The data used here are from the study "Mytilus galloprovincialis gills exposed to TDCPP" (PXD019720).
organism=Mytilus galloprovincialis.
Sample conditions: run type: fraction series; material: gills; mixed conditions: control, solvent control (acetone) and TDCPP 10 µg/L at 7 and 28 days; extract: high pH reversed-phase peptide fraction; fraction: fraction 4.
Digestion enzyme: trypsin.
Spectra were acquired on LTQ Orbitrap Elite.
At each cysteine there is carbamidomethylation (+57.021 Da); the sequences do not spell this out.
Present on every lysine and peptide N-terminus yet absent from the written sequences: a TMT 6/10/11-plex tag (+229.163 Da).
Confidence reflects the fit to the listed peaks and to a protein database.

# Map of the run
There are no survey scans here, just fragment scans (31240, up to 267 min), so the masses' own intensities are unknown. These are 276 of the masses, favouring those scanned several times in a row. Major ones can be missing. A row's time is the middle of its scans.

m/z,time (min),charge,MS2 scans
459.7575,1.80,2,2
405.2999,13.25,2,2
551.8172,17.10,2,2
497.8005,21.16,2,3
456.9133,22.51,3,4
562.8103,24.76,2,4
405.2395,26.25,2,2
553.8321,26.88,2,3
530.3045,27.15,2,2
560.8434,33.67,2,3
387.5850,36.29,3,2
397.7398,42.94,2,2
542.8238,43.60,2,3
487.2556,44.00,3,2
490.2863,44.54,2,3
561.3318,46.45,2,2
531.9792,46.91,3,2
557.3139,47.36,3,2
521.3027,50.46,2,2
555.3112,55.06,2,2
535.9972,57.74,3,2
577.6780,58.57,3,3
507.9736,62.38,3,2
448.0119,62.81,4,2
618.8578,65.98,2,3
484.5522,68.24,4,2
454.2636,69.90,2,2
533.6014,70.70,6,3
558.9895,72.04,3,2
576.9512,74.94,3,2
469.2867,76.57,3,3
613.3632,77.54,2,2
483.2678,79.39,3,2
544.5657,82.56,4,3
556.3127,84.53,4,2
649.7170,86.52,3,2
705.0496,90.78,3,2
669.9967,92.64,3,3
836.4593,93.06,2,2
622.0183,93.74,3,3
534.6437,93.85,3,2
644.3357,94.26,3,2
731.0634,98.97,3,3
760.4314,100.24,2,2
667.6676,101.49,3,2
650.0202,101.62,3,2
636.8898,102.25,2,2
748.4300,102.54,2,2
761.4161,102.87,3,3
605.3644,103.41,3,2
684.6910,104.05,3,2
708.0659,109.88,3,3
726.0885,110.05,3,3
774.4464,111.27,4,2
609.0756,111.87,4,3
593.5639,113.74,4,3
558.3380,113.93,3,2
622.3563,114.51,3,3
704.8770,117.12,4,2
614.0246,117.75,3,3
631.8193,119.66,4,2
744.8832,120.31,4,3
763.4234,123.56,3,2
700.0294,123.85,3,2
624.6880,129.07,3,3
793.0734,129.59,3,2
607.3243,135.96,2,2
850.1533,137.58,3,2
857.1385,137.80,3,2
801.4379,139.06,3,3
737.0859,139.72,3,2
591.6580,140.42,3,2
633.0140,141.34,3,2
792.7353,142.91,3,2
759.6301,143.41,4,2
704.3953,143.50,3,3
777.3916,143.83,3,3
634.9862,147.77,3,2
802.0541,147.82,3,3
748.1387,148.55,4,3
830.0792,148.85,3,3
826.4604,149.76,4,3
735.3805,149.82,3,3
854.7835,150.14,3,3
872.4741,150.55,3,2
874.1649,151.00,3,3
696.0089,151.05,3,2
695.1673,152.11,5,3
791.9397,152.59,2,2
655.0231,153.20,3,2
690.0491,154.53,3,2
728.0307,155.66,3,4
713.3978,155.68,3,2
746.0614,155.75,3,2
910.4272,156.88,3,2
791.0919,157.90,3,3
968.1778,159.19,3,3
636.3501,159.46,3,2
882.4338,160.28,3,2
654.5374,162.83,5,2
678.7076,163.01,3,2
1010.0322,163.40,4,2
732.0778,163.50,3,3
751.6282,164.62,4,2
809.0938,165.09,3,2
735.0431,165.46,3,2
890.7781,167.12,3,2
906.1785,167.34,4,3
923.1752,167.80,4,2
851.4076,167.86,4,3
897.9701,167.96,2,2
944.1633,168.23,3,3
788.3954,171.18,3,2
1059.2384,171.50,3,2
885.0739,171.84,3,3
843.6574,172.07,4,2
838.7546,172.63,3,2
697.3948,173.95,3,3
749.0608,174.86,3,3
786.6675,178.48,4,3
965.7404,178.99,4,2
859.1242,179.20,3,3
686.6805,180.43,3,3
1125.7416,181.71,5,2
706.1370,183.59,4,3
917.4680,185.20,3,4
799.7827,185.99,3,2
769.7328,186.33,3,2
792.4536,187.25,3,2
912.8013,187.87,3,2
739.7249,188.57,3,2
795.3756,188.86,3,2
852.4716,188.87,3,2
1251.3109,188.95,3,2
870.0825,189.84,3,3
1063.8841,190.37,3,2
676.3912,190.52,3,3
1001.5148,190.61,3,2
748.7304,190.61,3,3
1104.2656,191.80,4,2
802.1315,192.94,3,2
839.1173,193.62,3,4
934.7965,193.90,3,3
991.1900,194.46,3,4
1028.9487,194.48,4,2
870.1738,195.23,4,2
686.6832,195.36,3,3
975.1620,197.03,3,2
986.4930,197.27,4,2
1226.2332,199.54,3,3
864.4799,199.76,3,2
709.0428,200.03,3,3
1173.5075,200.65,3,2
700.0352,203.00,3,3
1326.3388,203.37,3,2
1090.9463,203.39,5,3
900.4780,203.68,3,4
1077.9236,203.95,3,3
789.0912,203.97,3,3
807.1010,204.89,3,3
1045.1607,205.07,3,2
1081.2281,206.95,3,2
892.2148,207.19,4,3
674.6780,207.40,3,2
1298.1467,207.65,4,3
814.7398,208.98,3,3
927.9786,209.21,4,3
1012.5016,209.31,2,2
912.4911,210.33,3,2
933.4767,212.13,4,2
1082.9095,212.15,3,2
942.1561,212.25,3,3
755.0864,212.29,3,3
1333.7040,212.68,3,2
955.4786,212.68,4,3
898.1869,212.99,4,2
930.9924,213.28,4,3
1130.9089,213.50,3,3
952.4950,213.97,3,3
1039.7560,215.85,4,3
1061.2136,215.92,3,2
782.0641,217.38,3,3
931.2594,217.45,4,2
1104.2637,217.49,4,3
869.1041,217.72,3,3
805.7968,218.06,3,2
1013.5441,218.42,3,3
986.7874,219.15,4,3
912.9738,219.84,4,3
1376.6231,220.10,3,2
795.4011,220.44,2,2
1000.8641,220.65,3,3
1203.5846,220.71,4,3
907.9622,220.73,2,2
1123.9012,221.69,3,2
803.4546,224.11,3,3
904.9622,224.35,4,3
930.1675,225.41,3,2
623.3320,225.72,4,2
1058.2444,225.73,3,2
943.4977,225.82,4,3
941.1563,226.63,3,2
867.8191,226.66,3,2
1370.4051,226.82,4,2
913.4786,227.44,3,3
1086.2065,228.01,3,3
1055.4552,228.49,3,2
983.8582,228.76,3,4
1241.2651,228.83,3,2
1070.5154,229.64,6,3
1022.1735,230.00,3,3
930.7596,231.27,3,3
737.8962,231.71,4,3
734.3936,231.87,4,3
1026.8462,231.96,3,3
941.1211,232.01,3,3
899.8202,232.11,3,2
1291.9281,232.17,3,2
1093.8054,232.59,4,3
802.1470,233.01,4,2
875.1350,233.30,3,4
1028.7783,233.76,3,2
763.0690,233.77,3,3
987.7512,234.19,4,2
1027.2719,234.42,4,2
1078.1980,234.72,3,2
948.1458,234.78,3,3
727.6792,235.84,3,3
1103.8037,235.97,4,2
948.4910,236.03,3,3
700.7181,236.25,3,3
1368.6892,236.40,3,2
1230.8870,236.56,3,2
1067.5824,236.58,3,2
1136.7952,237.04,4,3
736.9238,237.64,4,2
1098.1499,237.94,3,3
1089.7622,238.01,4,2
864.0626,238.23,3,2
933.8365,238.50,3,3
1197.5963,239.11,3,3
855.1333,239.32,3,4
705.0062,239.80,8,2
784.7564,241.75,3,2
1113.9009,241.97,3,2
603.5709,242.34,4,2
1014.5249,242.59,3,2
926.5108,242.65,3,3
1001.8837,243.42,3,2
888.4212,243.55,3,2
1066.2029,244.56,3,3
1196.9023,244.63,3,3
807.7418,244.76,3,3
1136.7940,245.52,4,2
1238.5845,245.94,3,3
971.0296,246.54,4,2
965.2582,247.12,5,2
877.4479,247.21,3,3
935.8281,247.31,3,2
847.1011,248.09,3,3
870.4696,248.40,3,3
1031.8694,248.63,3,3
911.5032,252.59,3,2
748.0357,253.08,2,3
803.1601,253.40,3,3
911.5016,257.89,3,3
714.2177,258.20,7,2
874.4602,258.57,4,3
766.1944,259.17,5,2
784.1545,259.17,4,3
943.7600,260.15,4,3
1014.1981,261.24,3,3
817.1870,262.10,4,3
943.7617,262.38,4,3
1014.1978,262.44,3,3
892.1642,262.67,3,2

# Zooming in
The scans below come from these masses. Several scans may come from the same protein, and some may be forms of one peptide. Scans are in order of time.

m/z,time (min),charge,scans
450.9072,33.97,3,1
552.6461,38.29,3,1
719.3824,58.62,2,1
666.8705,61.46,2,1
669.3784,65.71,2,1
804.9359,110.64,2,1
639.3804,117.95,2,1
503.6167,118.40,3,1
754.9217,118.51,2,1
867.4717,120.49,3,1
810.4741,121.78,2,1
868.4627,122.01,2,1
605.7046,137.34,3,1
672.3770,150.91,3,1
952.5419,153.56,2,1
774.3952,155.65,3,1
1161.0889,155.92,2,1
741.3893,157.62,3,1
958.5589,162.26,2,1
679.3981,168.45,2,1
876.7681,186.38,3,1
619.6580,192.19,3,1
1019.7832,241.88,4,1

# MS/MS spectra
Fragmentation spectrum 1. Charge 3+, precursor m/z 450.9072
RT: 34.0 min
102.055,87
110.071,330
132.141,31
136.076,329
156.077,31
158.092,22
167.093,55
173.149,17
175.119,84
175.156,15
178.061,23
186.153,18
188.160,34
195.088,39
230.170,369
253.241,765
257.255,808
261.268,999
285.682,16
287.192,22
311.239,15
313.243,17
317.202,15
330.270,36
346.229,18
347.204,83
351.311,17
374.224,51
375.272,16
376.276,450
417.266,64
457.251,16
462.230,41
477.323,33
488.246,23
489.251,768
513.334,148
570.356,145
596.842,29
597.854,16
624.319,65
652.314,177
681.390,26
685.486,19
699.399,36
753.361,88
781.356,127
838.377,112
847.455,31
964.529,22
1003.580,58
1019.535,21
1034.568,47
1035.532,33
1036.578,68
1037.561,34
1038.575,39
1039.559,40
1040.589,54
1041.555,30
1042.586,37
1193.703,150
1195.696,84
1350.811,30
Call: GSDYEGHK
Posterior probability: 0.99
Close rivals: none found
Source protein: Uncharacterized protein (MGAL_10B020862, A0A8B6ERS9)
Fragment matches: immonium E at 102.055 | immonium H at 110.071 | immonium Y at 136.076 | cleaved tag at 230.170 | y_3++ at 285.682 | b_1 at 287.192 | a_2 at 346.229 | b_2 at 374.224 | y_1 at 376.276 | b_3 at 489.251 | y_2 at 513.334 | y_3 at 570.356 | a_4 at 624.319 | b_4 at 652.314 | y_4-H2O at 681.390 | y_4 at 699.399 | a_5 at 753.361 | b_5 at 781.356 | b_6 at 838.377

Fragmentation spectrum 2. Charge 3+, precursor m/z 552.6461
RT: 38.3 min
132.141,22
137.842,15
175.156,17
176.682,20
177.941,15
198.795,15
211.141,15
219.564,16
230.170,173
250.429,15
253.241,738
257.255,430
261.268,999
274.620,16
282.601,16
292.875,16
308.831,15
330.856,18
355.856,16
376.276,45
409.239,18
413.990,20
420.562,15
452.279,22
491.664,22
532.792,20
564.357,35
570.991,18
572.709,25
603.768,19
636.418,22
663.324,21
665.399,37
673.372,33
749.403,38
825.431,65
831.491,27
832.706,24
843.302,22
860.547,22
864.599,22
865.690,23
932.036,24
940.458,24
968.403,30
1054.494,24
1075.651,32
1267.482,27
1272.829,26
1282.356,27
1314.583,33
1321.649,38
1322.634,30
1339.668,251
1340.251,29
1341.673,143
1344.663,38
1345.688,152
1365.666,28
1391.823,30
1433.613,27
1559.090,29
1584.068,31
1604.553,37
Call: EKDCTSTK
Posterior probability: 0.90
Close rivals: none found
Source protein: a variant or close relative of Uncharacterized protein (MGAL_10B020862, A0A8B6ERS9)
Fragment matches: cleaved tag at 230.170 | y_1 at 376.276 | y_3 at 564.357 | y_4 at 665.399 | y_5 at 825.431 | b_3 at 831.491 | y_6 at 940.458

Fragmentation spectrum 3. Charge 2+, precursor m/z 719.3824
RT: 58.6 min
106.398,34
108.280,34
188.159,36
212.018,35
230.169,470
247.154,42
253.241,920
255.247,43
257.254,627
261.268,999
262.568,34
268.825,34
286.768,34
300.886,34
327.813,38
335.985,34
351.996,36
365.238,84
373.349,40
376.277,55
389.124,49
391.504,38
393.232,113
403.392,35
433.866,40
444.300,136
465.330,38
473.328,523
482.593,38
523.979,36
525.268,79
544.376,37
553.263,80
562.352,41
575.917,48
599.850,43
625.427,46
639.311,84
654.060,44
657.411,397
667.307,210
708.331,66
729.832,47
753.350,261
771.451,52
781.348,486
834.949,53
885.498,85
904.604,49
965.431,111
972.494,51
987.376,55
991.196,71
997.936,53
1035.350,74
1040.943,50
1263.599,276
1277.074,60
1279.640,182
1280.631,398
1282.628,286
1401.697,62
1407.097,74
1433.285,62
Call: YCNNPSPK
Posterior probability: 0.99
Close rivals: none found
Source protein: Uncharacterized protein (MGAL_10B020862, A0A8B6ERS9)
Fragment matches: cleaved tag at 230.169 | a_1 at 365.238 | y_1 at 376.277 | int CNN at 389.124 | b_1 at 393.232 | y_2 at 473.328 | a_2 at 525.268 | b_2 at 553.263 | a_3 at 639.311 | y_4 at 657.411 | b_3 at 667.307 | a_4 at 753.350 | y_5 at 771.451 | b_4 at 781.348 | y_6 at 885.498 | b_6 at 965.431

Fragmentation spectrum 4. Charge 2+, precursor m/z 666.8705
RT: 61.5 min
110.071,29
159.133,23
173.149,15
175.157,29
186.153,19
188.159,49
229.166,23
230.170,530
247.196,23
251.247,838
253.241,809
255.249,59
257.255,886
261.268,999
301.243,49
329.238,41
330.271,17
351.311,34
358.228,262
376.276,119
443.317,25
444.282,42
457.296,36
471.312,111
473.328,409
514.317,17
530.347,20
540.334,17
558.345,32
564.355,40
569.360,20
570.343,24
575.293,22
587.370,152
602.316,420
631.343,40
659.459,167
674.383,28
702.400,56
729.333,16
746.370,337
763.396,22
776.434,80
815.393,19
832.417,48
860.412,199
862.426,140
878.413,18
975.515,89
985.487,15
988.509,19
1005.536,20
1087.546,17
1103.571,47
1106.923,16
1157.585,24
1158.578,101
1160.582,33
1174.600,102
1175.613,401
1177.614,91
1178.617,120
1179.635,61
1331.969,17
Call: QICDNPK
Posterior probability: 0.99
Close rivals: none found
Source protein: Calpain-5 (MGAL_10B035565, A0A8B6C5I5)
Fragment matches: cleaved tag at 230.170 | b_1 at 358.228 | y_1 at 376.276 | a_2 at 443.317 | b_2 at 471.312 | y_2 at 473.328 | y_3-H2O at 569.360 | y_3-NH3 at 570.343 | y_3 at 587.370 | b_3 at 631.343 | y_4 at 702.400 | b_4 at 746.370 | a_5 at 832.417 | b_5 at 860.412 | y_5 at 862.426 | y_6 at 975.515

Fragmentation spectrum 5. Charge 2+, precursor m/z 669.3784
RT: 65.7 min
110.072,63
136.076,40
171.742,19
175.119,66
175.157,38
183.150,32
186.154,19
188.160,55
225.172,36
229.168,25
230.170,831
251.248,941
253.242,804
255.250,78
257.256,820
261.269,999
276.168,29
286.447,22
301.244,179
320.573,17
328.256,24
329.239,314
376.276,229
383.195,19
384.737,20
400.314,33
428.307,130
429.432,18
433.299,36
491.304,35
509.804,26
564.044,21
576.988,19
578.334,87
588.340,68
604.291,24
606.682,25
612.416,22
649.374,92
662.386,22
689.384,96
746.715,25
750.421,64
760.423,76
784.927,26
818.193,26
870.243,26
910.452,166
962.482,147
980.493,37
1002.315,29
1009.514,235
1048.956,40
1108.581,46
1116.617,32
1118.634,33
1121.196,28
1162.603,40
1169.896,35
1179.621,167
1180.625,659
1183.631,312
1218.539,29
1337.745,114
Call: VVCTASDK
Posterior probability: 0.99
Close rivals: none found
Source protein: Band 7 domain-containing protein (MGAL_10B038988, A0A8B6CU95)
Fragment matches: cleaved tag at 230.170 | a_1 at 301.244 | b_1 at 329.239 | y_1 at 376.276 | a_2 at 400.314 | b_2 at 428.307 | y_2 at 491.304 | y_3 at 578.334 | b_3 at 588.340 | y_4 at 649.374 | b_4 at 689.384 | y_5 at 750.421 | b_5 at 760.423 | y_6 at 910.452 | b_7 at 962.482 | y_7 at 1009.514 | p at 1337.745

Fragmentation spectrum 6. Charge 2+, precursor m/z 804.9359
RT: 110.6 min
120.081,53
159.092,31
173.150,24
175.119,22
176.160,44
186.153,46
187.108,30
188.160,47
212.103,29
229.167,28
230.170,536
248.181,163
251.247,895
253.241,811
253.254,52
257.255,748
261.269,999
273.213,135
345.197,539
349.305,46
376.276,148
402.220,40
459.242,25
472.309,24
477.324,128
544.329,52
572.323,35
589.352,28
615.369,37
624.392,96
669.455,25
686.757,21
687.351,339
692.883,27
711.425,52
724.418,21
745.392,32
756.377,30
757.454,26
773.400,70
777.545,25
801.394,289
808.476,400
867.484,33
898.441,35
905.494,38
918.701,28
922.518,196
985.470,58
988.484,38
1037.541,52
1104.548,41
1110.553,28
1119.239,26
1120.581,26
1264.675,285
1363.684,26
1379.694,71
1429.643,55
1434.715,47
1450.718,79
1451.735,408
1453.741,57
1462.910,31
Call: N(deam)GGLDNPSFTK
Posterior probability: 0.99
Close rivals: none found
Source protein: Amino acid transporter (MGAL_10B071630, A0A8B6D7L2)
Fragment matches: immonium F at 120.081 | cleaved tag at 230.170 | b_1 at 345.197 | y_1 at 376.276 | b_2 at 402.220 | b_3 at 459.242 | y_2 at 477.324 | a_4 at 544.329 | b_4 at 572.323 | y_3 at 624.392 | b_5 at 687.351 | y_4 at 711.425 | a_6 at 773.400 | b_6 at 801.394 | y_5 at 808.476 | b_7 at 898.441 | y_6-NH3 at 905.494 | y_6 at 922.518 | b_8 at 985.470 | y_7 at 1037.541 | y_10 at 1264.675

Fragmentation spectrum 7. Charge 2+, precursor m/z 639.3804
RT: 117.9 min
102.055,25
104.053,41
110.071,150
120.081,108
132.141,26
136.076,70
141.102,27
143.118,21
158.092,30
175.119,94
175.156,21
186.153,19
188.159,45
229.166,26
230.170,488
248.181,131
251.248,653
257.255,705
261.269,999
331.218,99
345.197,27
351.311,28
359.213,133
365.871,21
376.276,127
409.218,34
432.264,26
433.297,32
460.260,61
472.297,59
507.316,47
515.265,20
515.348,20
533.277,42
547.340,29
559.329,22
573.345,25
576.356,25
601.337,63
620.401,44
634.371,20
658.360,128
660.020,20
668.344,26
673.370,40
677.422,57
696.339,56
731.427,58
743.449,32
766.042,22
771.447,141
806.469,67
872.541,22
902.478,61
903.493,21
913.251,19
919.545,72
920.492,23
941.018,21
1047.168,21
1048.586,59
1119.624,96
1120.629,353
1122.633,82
Call: EIEGLMK
Posterior probability: 0.99
Close rivals: none found
Source protein: Amine oxidase (MGAL_10B022250, A0A8B6CEB9)
Fragment matches: immonium E at 102.055 | immonium M at 104.053 | cleaved tag at 230.170 | a_1 at 331.218 | b_1 at 359.213 | y_1 at 376.276 | b_2 at 472.297 | y_2 at 507.316 | a_3 at 573.345 | b_3 at 601.337 | y_3 at 620.401 | b_4 at 658.360 | y_4 at 677.422 | a_5 at 743.449 | b_5 at 771.447 | y_5 at 806.469 | b_6 at 902.478 | y_6 at 919.545

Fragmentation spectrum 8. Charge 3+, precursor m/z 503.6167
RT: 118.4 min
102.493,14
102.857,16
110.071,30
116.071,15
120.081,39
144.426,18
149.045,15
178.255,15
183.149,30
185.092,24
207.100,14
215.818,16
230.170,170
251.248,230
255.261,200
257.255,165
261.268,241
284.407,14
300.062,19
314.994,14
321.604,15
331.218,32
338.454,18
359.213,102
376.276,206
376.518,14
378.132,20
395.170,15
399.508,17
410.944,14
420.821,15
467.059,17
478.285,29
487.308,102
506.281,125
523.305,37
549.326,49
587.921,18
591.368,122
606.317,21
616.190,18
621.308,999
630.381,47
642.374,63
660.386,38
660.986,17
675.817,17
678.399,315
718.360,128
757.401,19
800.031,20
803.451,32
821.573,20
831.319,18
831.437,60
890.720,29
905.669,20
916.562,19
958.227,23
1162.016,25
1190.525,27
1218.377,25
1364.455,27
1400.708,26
Call: EFDPLSSQK
Posterior probability: 0.99
Close rivals: none found
Source protein: Protein TFG (MGAL_10B091861, A0A8B6E2S6)
Fragment matches: immonium F at 120.081 | cleaved tag at 230.170 | a_1 at 331.218 | b_1 at 359.213 | y_1 at 376.276 | a_2 at 478.285 | y_2-NH3 at 487.308 | b_2 at 506.281 | y_3 at 591.368 | b_3 at 621.308 | y_4-H2O at 660.386 | y_4 at 678.399 | b_4 at 718.360

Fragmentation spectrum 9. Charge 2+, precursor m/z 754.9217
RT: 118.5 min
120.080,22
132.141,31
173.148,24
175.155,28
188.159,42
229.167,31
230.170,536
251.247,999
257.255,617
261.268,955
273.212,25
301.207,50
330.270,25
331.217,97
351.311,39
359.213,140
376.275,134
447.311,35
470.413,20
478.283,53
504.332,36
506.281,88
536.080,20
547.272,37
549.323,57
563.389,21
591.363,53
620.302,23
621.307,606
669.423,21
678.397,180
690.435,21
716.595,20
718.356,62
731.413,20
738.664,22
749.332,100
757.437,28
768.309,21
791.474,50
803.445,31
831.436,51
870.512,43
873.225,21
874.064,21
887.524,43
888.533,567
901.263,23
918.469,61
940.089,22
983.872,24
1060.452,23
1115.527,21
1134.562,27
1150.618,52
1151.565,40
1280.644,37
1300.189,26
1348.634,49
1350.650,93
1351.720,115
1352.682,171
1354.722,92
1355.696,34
The same neutral mass as scan 8, at another charge and at about the same time. The peaks in common include scan 8's b_1, b_2, b_3, b_4, y_1, y_3 and y_4.
Call: EFDPLSSQK
Posterior probability: 0.99
Close rivals: none found
Source protein: Protein TFG (MGAL_10B091861, A0A8B6E2S6)
Fragment matches: immonium F at 120.080 | cleaved tag at 230.170 | a_1 at 331.217 | b_1 at 359.213 | y_1 at 376.275 | a_2 at 478.283 | y_2 at 504.332 | b_2 at 506.281 | y_3 at 591.363 | b_3 at 621.307 | y_4 at 678.397 | b_4 at 718.356 | y_5 at 791.474 | a_5 at 803.445 | b_5 at 831.436 | y_6-H2O at 870.512 | y_6 at 888.533 | b_6 at 918.469 | y_8 at 1150.618

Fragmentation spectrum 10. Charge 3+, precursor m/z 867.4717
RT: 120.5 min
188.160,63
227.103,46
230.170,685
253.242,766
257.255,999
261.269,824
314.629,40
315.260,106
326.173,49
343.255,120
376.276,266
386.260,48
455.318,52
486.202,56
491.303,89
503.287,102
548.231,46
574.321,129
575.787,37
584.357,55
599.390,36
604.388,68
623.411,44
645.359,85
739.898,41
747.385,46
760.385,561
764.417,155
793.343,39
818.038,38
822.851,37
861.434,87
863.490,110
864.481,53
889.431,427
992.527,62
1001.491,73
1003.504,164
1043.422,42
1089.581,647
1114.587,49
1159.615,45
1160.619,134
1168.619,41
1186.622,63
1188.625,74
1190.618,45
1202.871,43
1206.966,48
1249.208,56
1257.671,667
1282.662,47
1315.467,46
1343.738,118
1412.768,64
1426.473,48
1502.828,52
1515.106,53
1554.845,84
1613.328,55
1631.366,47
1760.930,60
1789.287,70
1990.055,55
Call: LCAADEPKPAPEVCIDK
Posterior probability: 0.99
Close rivals: none found
Source protein: Collagen, type VI, alpha (MGAL_10B046108, A0A8B6EL31)
Fragment matches: int EP at 227.103 | cleaved tag at 230.170 | a_1 at 315.260 | int PEV at 326.173 | b_1 at 343.255 | y_1 at 376.276 | int PK at 455.318 | int PEVC at 486.202 | y_2 at 491.303 | b_2 at 503.287 | b_3 at 574.321 | int EPK at 584.357 | y_3 at 604.388 | int PKPA at 623.411 | b_4 at 645.359 | y_4-NH3 at 747.385 | b_5 at 760.385 | y_4 at 764.417 | a_6 at 861.434 | y_5 at 863.490 | b_6 at 889.431 | y_6 at 992.527 | y_7 at 1089.581 | y_8 at 1160.619 | y_9 at 1257.671 | b_8 at 1343.738

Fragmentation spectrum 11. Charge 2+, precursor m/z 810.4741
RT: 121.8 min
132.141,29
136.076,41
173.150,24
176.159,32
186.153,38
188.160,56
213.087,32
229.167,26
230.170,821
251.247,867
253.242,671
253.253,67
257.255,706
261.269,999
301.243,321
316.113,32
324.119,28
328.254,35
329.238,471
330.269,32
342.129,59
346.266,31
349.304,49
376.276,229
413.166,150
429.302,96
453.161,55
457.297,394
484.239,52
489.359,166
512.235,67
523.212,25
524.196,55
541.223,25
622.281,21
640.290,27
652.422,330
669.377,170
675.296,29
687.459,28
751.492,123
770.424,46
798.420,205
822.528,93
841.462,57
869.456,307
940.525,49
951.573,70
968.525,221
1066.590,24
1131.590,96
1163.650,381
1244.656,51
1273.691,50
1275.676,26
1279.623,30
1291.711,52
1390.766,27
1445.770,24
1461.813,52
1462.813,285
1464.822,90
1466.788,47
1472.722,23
Call: VQPDEAVYLK
Posterior probability: 0.99
Close rivals: none found
Source protein: Glucose-6-phosphate 1-dehydrogenase (MGAL_10B052569, A0A8B6F4F8)
Fragment matches: immonium Y at 136.076 | cleaved tag at 230.170 | a_1 at 301.243 | int DEA at 316.113 | int PDE-H2O at 324.119 | b_1 at 329.238 | int PDE at 342.129 | y_1 at 376.276 | int PDEA at 413.166 | a_2 at 429.302 | b_2 at 457.297 | y_2 at 489.359 | int PDEAV at 512.235 | y_3 at 652.422 | b_4 at 669.377 | int PDEAVY at 675.296 | y_4 at 751.492 | a_5 at 770.424 | b_5 at 798.420 | y_5 at 822.528 | a_6 at 841.462 | b_6 at 869.456 | a_7 at 940.525 | y_6 at 951.573 | b_7 at 968.525 | y_7 at 1066.590 | b_8 at 1131.590 | y_8 at 1163.650 | y_9-H2O at 1273.691 | y_9 at 1291.711

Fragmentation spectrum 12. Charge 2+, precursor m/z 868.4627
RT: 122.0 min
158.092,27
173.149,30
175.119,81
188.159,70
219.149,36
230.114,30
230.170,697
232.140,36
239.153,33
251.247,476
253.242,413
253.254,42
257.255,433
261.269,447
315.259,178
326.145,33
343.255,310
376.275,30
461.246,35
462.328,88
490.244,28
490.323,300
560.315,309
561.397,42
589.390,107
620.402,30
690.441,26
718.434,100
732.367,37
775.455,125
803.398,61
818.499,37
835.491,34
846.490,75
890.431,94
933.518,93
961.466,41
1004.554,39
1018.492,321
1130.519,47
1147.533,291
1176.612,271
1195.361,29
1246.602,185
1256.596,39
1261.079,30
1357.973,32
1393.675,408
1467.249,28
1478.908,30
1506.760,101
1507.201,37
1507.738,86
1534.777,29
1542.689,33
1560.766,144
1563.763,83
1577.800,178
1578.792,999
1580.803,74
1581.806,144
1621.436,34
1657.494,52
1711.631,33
Call: LFVEGASAGDVTQGR
Posterior probability: 0.99
Close rivals: none found
Source protein: Calpain-5 (MGAL_10B035565, A0A8B6C5I5)
Fragment matches: y_1-NH3 at 158.092 | y_1 at 175.119 | int TQ at 230.114 | cleaved tag at 230.170 | y_2 at 232.140 | a_1 at 315.259 | b_1 at 343.255 | y_4 at 461.246 | a_2 at 462.328 | b_2 at 490.323 | y_5 at 560.315 | a_3 at 561.397 | b_3 at 589.390 | a_4 at 690.441 | b_4 at 718.434 | y_7 at 732.367 | b_5 at 775.455 | y_8 at 803.398 | a_6 at 818.499 | b_6 at 846.490 | y_9 at 890.431 | b_7 at 933.518 | y_10 at 961.466 | b_8 at 1004.554 | y_11 at 1018.492 | y_12-NH3 at 1130.519 | y_12 at 1147.533 | b_10 at 1176.612 | y_13 at 1246.602 | y_14 at 1393.675

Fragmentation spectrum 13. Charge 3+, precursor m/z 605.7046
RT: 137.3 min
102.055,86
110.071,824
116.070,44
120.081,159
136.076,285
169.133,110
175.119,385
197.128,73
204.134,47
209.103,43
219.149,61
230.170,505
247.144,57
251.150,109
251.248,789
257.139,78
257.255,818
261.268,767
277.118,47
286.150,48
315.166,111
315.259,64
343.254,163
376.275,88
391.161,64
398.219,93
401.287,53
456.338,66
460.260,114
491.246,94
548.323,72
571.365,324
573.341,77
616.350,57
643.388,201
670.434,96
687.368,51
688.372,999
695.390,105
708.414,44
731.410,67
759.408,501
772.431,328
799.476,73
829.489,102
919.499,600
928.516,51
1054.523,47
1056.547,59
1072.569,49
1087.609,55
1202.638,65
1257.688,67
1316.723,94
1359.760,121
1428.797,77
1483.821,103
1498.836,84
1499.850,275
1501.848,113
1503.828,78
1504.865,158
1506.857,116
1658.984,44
Call: LIDVEEKEILR
Posterior probability: 0.90
Close rivals: none found
Source protein: Flotillin (MGAL_10B055719, A0A8B6CV11)
Fragment matches: immonium E at 102.055 | y_1 at 175.119 | cleaved tag at 230.170 | a_1 at 315.259 | b_1 at 343.254 | y_3 at 401.287 | b_2 at 456.338 | b_3 at 571.365 | y_7++ at 573.341 | b_7++ at 643.388 | b_4 at 670.434 | b_5 at 799.476 | b_6 at 928.516 | y_9 at 1359.760

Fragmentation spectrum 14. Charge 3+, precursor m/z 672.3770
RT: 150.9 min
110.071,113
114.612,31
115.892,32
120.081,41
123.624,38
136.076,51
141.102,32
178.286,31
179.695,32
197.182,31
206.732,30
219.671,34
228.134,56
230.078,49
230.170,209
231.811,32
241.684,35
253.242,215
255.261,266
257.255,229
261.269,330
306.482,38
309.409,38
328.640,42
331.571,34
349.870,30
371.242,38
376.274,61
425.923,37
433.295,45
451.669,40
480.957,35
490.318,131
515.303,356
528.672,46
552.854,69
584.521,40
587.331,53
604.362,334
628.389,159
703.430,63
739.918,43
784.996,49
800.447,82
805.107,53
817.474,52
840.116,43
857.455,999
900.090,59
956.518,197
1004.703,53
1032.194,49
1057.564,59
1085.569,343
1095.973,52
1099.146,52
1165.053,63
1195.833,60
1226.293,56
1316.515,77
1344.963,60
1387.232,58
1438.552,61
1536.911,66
Call: GIDINDVEINVNGGK
Posterior probability: 0.99
Close rivals: none found
Source protein: Amino acid transporter (MGAL_10B071630, A0A8B6D7L2)
Fragment matches: int IN at 228.134 | int ND at 230.078 | cleaved tag at 230.170 | y_1 at 376.274 | y_2 at 433.295 | y_3 at 490.318 | b_3 at 515.303 | y_4-NH3 at 587.331 | y_4 at 604.362 | b_4 at 628.389 | y_5 at 703.430 | y_6-NH3 at 800.447 | y_6 at 817.474 | b_6 at 857.455 | b_7 at 956.518 | b_8 at 1085.569

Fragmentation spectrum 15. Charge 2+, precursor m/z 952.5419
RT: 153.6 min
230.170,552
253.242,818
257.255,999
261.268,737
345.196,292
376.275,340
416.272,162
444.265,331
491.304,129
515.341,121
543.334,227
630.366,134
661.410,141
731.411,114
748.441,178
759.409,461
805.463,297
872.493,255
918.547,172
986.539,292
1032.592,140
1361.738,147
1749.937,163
Call: DVVSELNIGSGIDK
Posterior probability: 0.99
Close rivals: none found
Source protein: Collagen, type VI, alpha (MGAL_10B046108, A0A8B6EL31)
Fragment matches: cleaved tag at 230.170 | b_1 at 345.196 | y_1 at 376.275 | a_2 at 416.272 | b_2 at 444.265 | y_2 at 491.304 | a_3 at 515.341 | b_3 at 543.334 | b_4 at 630.366 | y_4 at 661.410 | y_5-NH3 at 731.411 | y_5 at 748.441 | b_5 at 759.409 | y_6 at 805.463 | b_6 at 872.493 | y_7 at 918.547 | b_7 at 986.539 | y_8 at 1032.592 | y_11 at 1361.738

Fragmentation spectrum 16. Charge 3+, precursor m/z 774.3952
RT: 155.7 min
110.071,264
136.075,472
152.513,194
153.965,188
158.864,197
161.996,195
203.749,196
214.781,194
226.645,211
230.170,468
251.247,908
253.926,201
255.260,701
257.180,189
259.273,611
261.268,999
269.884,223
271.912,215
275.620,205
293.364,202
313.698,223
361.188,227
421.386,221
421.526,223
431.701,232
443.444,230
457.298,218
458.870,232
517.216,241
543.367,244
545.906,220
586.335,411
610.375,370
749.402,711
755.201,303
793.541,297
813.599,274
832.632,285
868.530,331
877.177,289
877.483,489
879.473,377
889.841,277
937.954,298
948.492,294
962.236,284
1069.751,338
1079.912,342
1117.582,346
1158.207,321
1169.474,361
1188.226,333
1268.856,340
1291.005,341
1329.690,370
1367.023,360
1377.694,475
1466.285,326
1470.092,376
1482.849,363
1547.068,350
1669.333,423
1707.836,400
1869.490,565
Call: INEYIAGSYDSPGDFSK
Posterior probability: 0.90
Close rivals: none found
Source protein: Glucose-6-phosphate 1-dehydrogenase (MGAL_10B052569, A0A8B6F4F8)
Fragment matches: immonium Y at 136.075 | cleaved tag at 230.170 | b_2 at 457.298 | b_3 at 586.335 | y_3 at 610.375 | b_4 at 749.402 | y_6 at 879.473 | y_7-H2O at 948.492

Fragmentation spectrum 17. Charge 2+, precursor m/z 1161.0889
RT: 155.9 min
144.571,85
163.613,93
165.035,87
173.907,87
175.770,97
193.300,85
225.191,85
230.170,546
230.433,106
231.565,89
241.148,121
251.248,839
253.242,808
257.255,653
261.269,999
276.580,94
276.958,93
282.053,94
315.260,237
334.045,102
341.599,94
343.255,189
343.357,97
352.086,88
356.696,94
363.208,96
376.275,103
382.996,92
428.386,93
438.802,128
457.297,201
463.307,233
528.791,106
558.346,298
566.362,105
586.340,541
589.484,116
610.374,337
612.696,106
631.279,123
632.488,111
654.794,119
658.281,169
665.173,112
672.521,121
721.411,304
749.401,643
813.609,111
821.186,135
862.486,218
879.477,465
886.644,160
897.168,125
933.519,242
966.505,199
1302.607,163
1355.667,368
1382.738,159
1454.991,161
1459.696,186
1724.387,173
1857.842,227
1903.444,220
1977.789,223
The same neutral mass as scan 16, at another charge and at about the same time. Shared peaks include that scan's b_2, b_3, b_4, y_3 and y_6.
Call: INEYIAGSYDSPGDFSK
Posterior probability: 0.99
Close rivals: none found
Source protein: Glucose-6-phosphate 1-dehydrogenase (MGAL_10B052569, A0A8B6F4F8)
Fragment matches: cleaved tag at 230.170 | a_1 at 315.260 | b_1 at 343.255 | y_1 at 376.275 | b_2 at 457.297 | y_2 at 463.307 | a_3 at 558.346 | b_3 at 586.340 | y_3 at 610.374 | a_4 at 721.411 | b_4 at 749.401 | b_5 at 862.486 | y_6 at 879.477 | b_6 at 933.519 | y_7 at 966.505 | b_10 at 1355.667 | y_12 at 1459.696

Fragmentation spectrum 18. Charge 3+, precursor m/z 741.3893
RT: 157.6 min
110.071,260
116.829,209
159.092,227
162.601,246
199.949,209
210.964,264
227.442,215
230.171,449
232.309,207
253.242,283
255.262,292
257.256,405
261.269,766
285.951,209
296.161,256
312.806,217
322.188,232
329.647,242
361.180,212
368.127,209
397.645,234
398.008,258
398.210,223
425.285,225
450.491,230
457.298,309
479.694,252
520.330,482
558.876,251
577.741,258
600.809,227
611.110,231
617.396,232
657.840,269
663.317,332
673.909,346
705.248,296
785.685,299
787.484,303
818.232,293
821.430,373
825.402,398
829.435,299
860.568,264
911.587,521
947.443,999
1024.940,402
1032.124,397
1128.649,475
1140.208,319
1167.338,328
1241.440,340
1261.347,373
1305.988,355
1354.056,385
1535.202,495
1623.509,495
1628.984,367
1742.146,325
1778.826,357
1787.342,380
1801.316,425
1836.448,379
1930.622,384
Call: VQTNCDVILEWDGSK
Posterior probability: 0.90
Close rivals: none found
Source protein: Uncharacterized protein (MGAL_10B020862, A0A8B6ERS9)
Fragment matches: immonium W at 159.092 | cleaved tag at 230.171 | b_2 at 457.298 | y_3 at 520.330 | y_5 at 821.430 | b_6 at 947.443

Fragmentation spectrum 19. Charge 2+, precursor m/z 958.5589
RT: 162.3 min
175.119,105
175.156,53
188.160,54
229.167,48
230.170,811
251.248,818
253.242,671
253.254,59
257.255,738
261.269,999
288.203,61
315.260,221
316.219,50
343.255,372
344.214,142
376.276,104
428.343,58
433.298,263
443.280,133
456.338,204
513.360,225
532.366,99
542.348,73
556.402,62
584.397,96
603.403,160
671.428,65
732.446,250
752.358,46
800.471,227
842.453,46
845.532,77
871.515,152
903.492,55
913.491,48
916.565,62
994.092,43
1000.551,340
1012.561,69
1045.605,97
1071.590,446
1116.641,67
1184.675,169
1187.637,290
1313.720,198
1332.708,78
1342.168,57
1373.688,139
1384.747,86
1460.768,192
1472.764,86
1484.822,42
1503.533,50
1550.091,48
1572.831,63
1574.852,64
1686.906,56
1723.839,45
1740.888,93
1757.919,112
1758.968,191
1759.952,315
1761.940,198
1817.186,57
Call: LIGASEAEAIEAVGK
Posterior probability: 0.99
Close rivals: none found
Source protein: Flotillin (MGAL_10B055719, A0A8B6CV11)
Fragment matches: cleaved tag at 230.170 | a_1 at 315.260 | b_1 at 343.255 | y_1 at 376.276 | a_2 at 428.343 | y_2 at 433.298 | b_2 at 456.338 | b_3 at 513.360 | y_3 at 532.366 | a_4 at 556.402 | b_4 at 584.397 | y_4 at 603.403 | b_5 at 671.428 | y_5 at 732.446 | b_6 at 800.471 | y_6 at 845.532 | b_7 at 871.515 | y_7 at 916.565 | b_8 at 1000.551 | y_8 at 1045.605 | b_9 at 1071.590 | y_9 at 1116.641 | b_10 at 1184.675 | b_11 at 1313.720 | y_11 at 1332.708 | b_12 at 1384.747 | y_13 at 1460.768

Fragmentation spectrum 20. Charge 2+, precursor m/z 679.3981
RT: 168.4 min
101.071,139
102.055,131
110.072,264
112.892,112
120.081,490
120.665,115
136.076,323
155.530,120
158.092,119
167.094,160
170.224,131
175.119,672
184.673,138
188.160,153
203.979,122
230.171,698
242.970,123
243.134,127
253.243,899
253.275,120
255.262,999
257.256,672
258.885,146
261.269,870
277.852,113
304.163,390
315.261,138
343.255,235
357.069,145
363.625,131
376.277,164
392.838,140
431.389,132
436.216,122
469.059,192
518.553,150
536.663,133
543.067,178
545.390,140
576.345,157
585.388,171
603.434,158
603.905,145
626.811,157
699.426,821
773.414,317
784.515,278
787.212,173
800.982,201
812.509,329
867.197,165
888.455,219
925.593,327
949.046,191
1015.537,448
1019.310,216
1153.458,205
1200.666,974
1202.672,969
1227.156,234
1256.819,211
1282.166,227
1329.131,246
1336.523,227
Call: LLENLLEER
Posterior probability: 0.90
Close rivals: none found
Source protein: Uncharacterized protein (MGAL_10B077385, A0A8B6BXB2)
Fragment matches: immonium E at 102.055 | y_1-NH3 at 158.092 | y_1 at 175.119 | cleaved tag at 230.171 | y_2 at 304.163 | a_1 at 315.261 | b_1 at 343.255 | b_3 at 585.388 | b_4 at 699.426 | y_6 at 773.414 | a_5 at 784.515 | b_5 at 812.509 | b_6 at 925.593 | y_8 at 1015.537

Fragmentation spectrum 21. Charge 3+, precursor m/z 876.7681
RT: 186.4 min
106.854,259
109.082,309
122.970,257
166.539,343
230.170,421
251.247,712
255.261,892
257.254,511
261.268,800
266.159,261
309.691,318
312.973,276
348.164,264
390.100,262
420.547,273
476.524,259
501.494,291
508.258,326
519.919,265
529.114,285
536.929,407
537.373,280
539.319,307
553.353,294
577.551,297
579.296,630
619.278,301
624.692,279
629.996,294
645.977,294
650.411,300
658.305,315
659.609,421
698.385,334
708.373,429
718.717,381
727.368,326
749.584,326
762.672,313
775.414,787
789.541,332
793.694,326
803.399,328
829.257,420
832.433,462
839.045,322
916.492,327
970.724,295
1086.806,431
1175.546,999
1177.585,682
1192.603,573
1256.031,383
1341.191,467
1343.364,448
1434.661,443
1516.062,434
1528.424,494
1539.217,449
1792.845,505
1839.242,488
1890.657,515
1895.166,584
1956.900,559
Call: YDAPVGNNDYINFLALSQNDR
Posterior probability: 0.90
Close rivals: none found
Source protein: Neurexin (MGAL_10B013425, A0A8B6FDZ2)
Fragment matches: cleaved tag at 230.170 | b_2 at 508.258 | b_3 at 579.296 | y_5 at 619.278 | y_12++ at 727.368 | b_5 at 775.414 | y_7 at 803.399 | b_6 at 832.433 | y_8 at 916.492 | b_9 at 1175.546 | y_10 at 1177.585 | b_11-NH3 at 1434.661

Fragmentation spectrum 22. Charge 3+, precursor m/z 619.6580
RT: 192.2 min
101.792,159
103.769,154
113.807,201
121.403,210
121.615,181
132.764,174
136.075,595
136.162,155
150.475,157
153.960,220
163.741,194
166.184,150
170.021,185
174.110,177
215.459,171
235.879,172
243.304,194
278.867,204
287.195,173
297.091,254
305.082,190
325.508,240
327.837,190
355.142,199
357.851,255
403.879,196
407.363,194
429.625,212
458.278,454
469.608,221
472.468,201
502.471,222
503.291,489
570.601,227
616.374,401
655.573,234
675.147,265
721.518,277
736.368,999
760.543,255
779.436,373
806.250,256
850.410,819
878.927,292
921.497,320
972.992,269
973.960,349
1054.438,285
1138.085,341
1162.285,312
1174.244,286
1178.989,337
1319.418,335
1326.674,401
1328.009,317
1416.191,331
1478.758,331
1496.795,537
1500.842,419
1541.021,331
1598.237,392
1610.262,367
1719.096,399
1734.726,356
Call: DIYDNVEYLASLGR
Posterior probability: 0.90
Close rivals: none found
Source protein: Flotillin (MGAL_10B055719, A0A8B6CV11)
Fragment matches: immonium Y at 136.075 | b_2 at 458.278 | y_5 at 503.291 | y_6 at 616.374 | b_4 at 736.368 | y_7 at 779.436 | b_5 at 850.410

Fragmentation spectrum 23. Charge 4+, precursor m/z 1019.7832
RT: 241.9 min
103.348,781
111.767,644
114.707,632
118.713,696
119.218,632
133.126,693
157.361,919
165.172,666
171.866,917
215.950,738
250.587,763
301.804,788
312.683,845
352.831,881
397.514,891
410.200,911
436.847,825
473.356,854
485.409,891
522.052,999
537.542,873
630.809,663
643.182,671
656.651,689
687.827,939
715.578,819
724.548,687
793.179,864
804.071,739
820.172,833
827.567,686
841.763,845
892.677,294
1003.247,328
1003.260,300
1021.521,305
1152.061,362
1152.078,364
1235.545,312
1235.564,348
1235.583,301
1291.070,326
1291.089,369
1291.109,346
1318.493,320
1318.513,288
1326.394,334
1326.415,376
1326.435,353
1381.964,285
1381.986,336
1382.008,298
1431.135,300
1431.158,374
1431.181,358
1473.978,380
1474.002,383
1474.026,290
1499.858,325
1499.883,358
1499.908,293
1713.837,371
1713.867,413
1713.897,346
Call: unidentified

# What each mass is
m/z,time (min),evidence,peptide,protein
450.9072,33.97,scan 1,GSDYEGHK,Uncharacterized protein (A0A8B6ERS9)
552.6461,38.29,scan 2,EKDCTSTK,a variant or close relative of Uncharacterized protein (A0A8B6ERS9)
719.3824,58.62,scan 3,YCNNPSPK,Uncharacterized protein (A0A8B6ERS9)
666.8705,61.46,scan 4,QICDNPK,Calpain-5 (A0A8B6C5I5)
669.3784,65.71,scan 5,VVCTASDK,Band 7 domain-containing protein (A0A8B6CU95)
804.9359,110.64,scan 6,N(deam)GGLDNPSFTK,Amino acid transporter (A0A8B6D7L2)
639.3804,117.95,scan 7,EIEGLMK,Amine oxidase (A0A8B6CEB9)
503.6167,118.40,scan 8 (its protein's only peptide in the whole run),EFDPLSSQK,Protein TFG (A0A8B6E2S6) (rests on one peptide)
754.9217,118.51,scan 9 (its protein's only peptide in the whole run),EFDPLSSQK,Protein TFG (A0A8B6E2S6) (rests on one peptide)
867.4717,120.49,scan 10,LCAADEPKPAPEVCIDK,"Collagen, type VI, alpha (A0A8B6EL31)"
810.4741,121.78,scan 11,VQPDEAVYLK,Glucose-6-phosphate 1-dehydrogenase (A0A8B6F4F8)
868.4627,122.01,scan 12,LFVEGASAGDVTQGR,Calpain-5 (A0A8B6C5I5)
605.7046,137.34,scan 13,LIDVEEKEILR,Flotillin (A0A8B6CV11)
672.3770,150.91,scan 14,GIDINDVEINVNGGK,Amino acid transporter (A0A8B6D7L2)
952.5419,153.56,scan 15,DVVSELNIGSGIDK,"Collagen, type VI, alpha (A0A8B6EL31)"
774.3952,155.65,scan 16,INEYIAGSYDSPGDFSK,Glucose-6-phosphate 1-dehydrogenase (A0A8B6F4F8)
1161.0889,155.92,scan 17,INEYIAGSYDSPGDFSK,Glucose-6-phosphate 1-dehydrogenase (A0A8B6F4F8)
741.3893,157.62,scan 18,VQTNCDVILEWDGSK,Uncharacterized protein (A0A8B6ERS9)
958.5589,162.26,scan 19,LIGASEAEAIEAVGK,Flotillin (A0A8B6CV11)
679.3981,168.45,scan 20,LLENLLEER,Uncharacterized protein (A0A8B6BXB2)
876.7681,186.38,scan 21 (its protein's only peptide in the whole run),YDAPVGNNDYINFLALSQNDR,Neurexin (A0A8B6FDZ2) (rests on one peptide)
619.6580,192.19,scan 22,DIYDNVEYLASLGR,Flotillin (A0A8B6CV11)
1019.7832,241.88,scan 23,unknown,-

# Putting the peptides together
- Scans 1, 2, 3 and 18: 4 peptides of Uncharacterized protein (MGAL_10B020862, A0A8B6ERS9) or of its close relatives.
- Scans 4 and 12: 2 peptides of Calpain-5 (MGAL_10B035565, A0A8B6C5I5). These scans cover residues 62-83 of its 1088 residues.
- Scans 6 and 14: 2 peptides of Amino acid transporter (MGAL_10B071630, A0A8B6D7L2). These scans cover residues 312-326 and 331-341 of its 342 residues.
- Scans 10 and 15: 2 peptides of Collagen, type VI, alpha (MGAL_10B046108, A0A8B6EL31). These scans cover residues 41-54 and 630-646 of its 913 residues.
- Scans 11, 16 and 17: 2 peptides of Glucose-6-phosphate 1-dehydrogenase (MGAL_10B052569, A0A8B6F4F8). These scans cover residues 138-154 and 427-436 of its 552 residues.
- Scans 13, 19 and 22: 3 peptides of Flotillin (MGAL_10B055719, A0A8B6CV11). These scans cover residues 156-169, 267-277 and 321-335 of its 424 residues.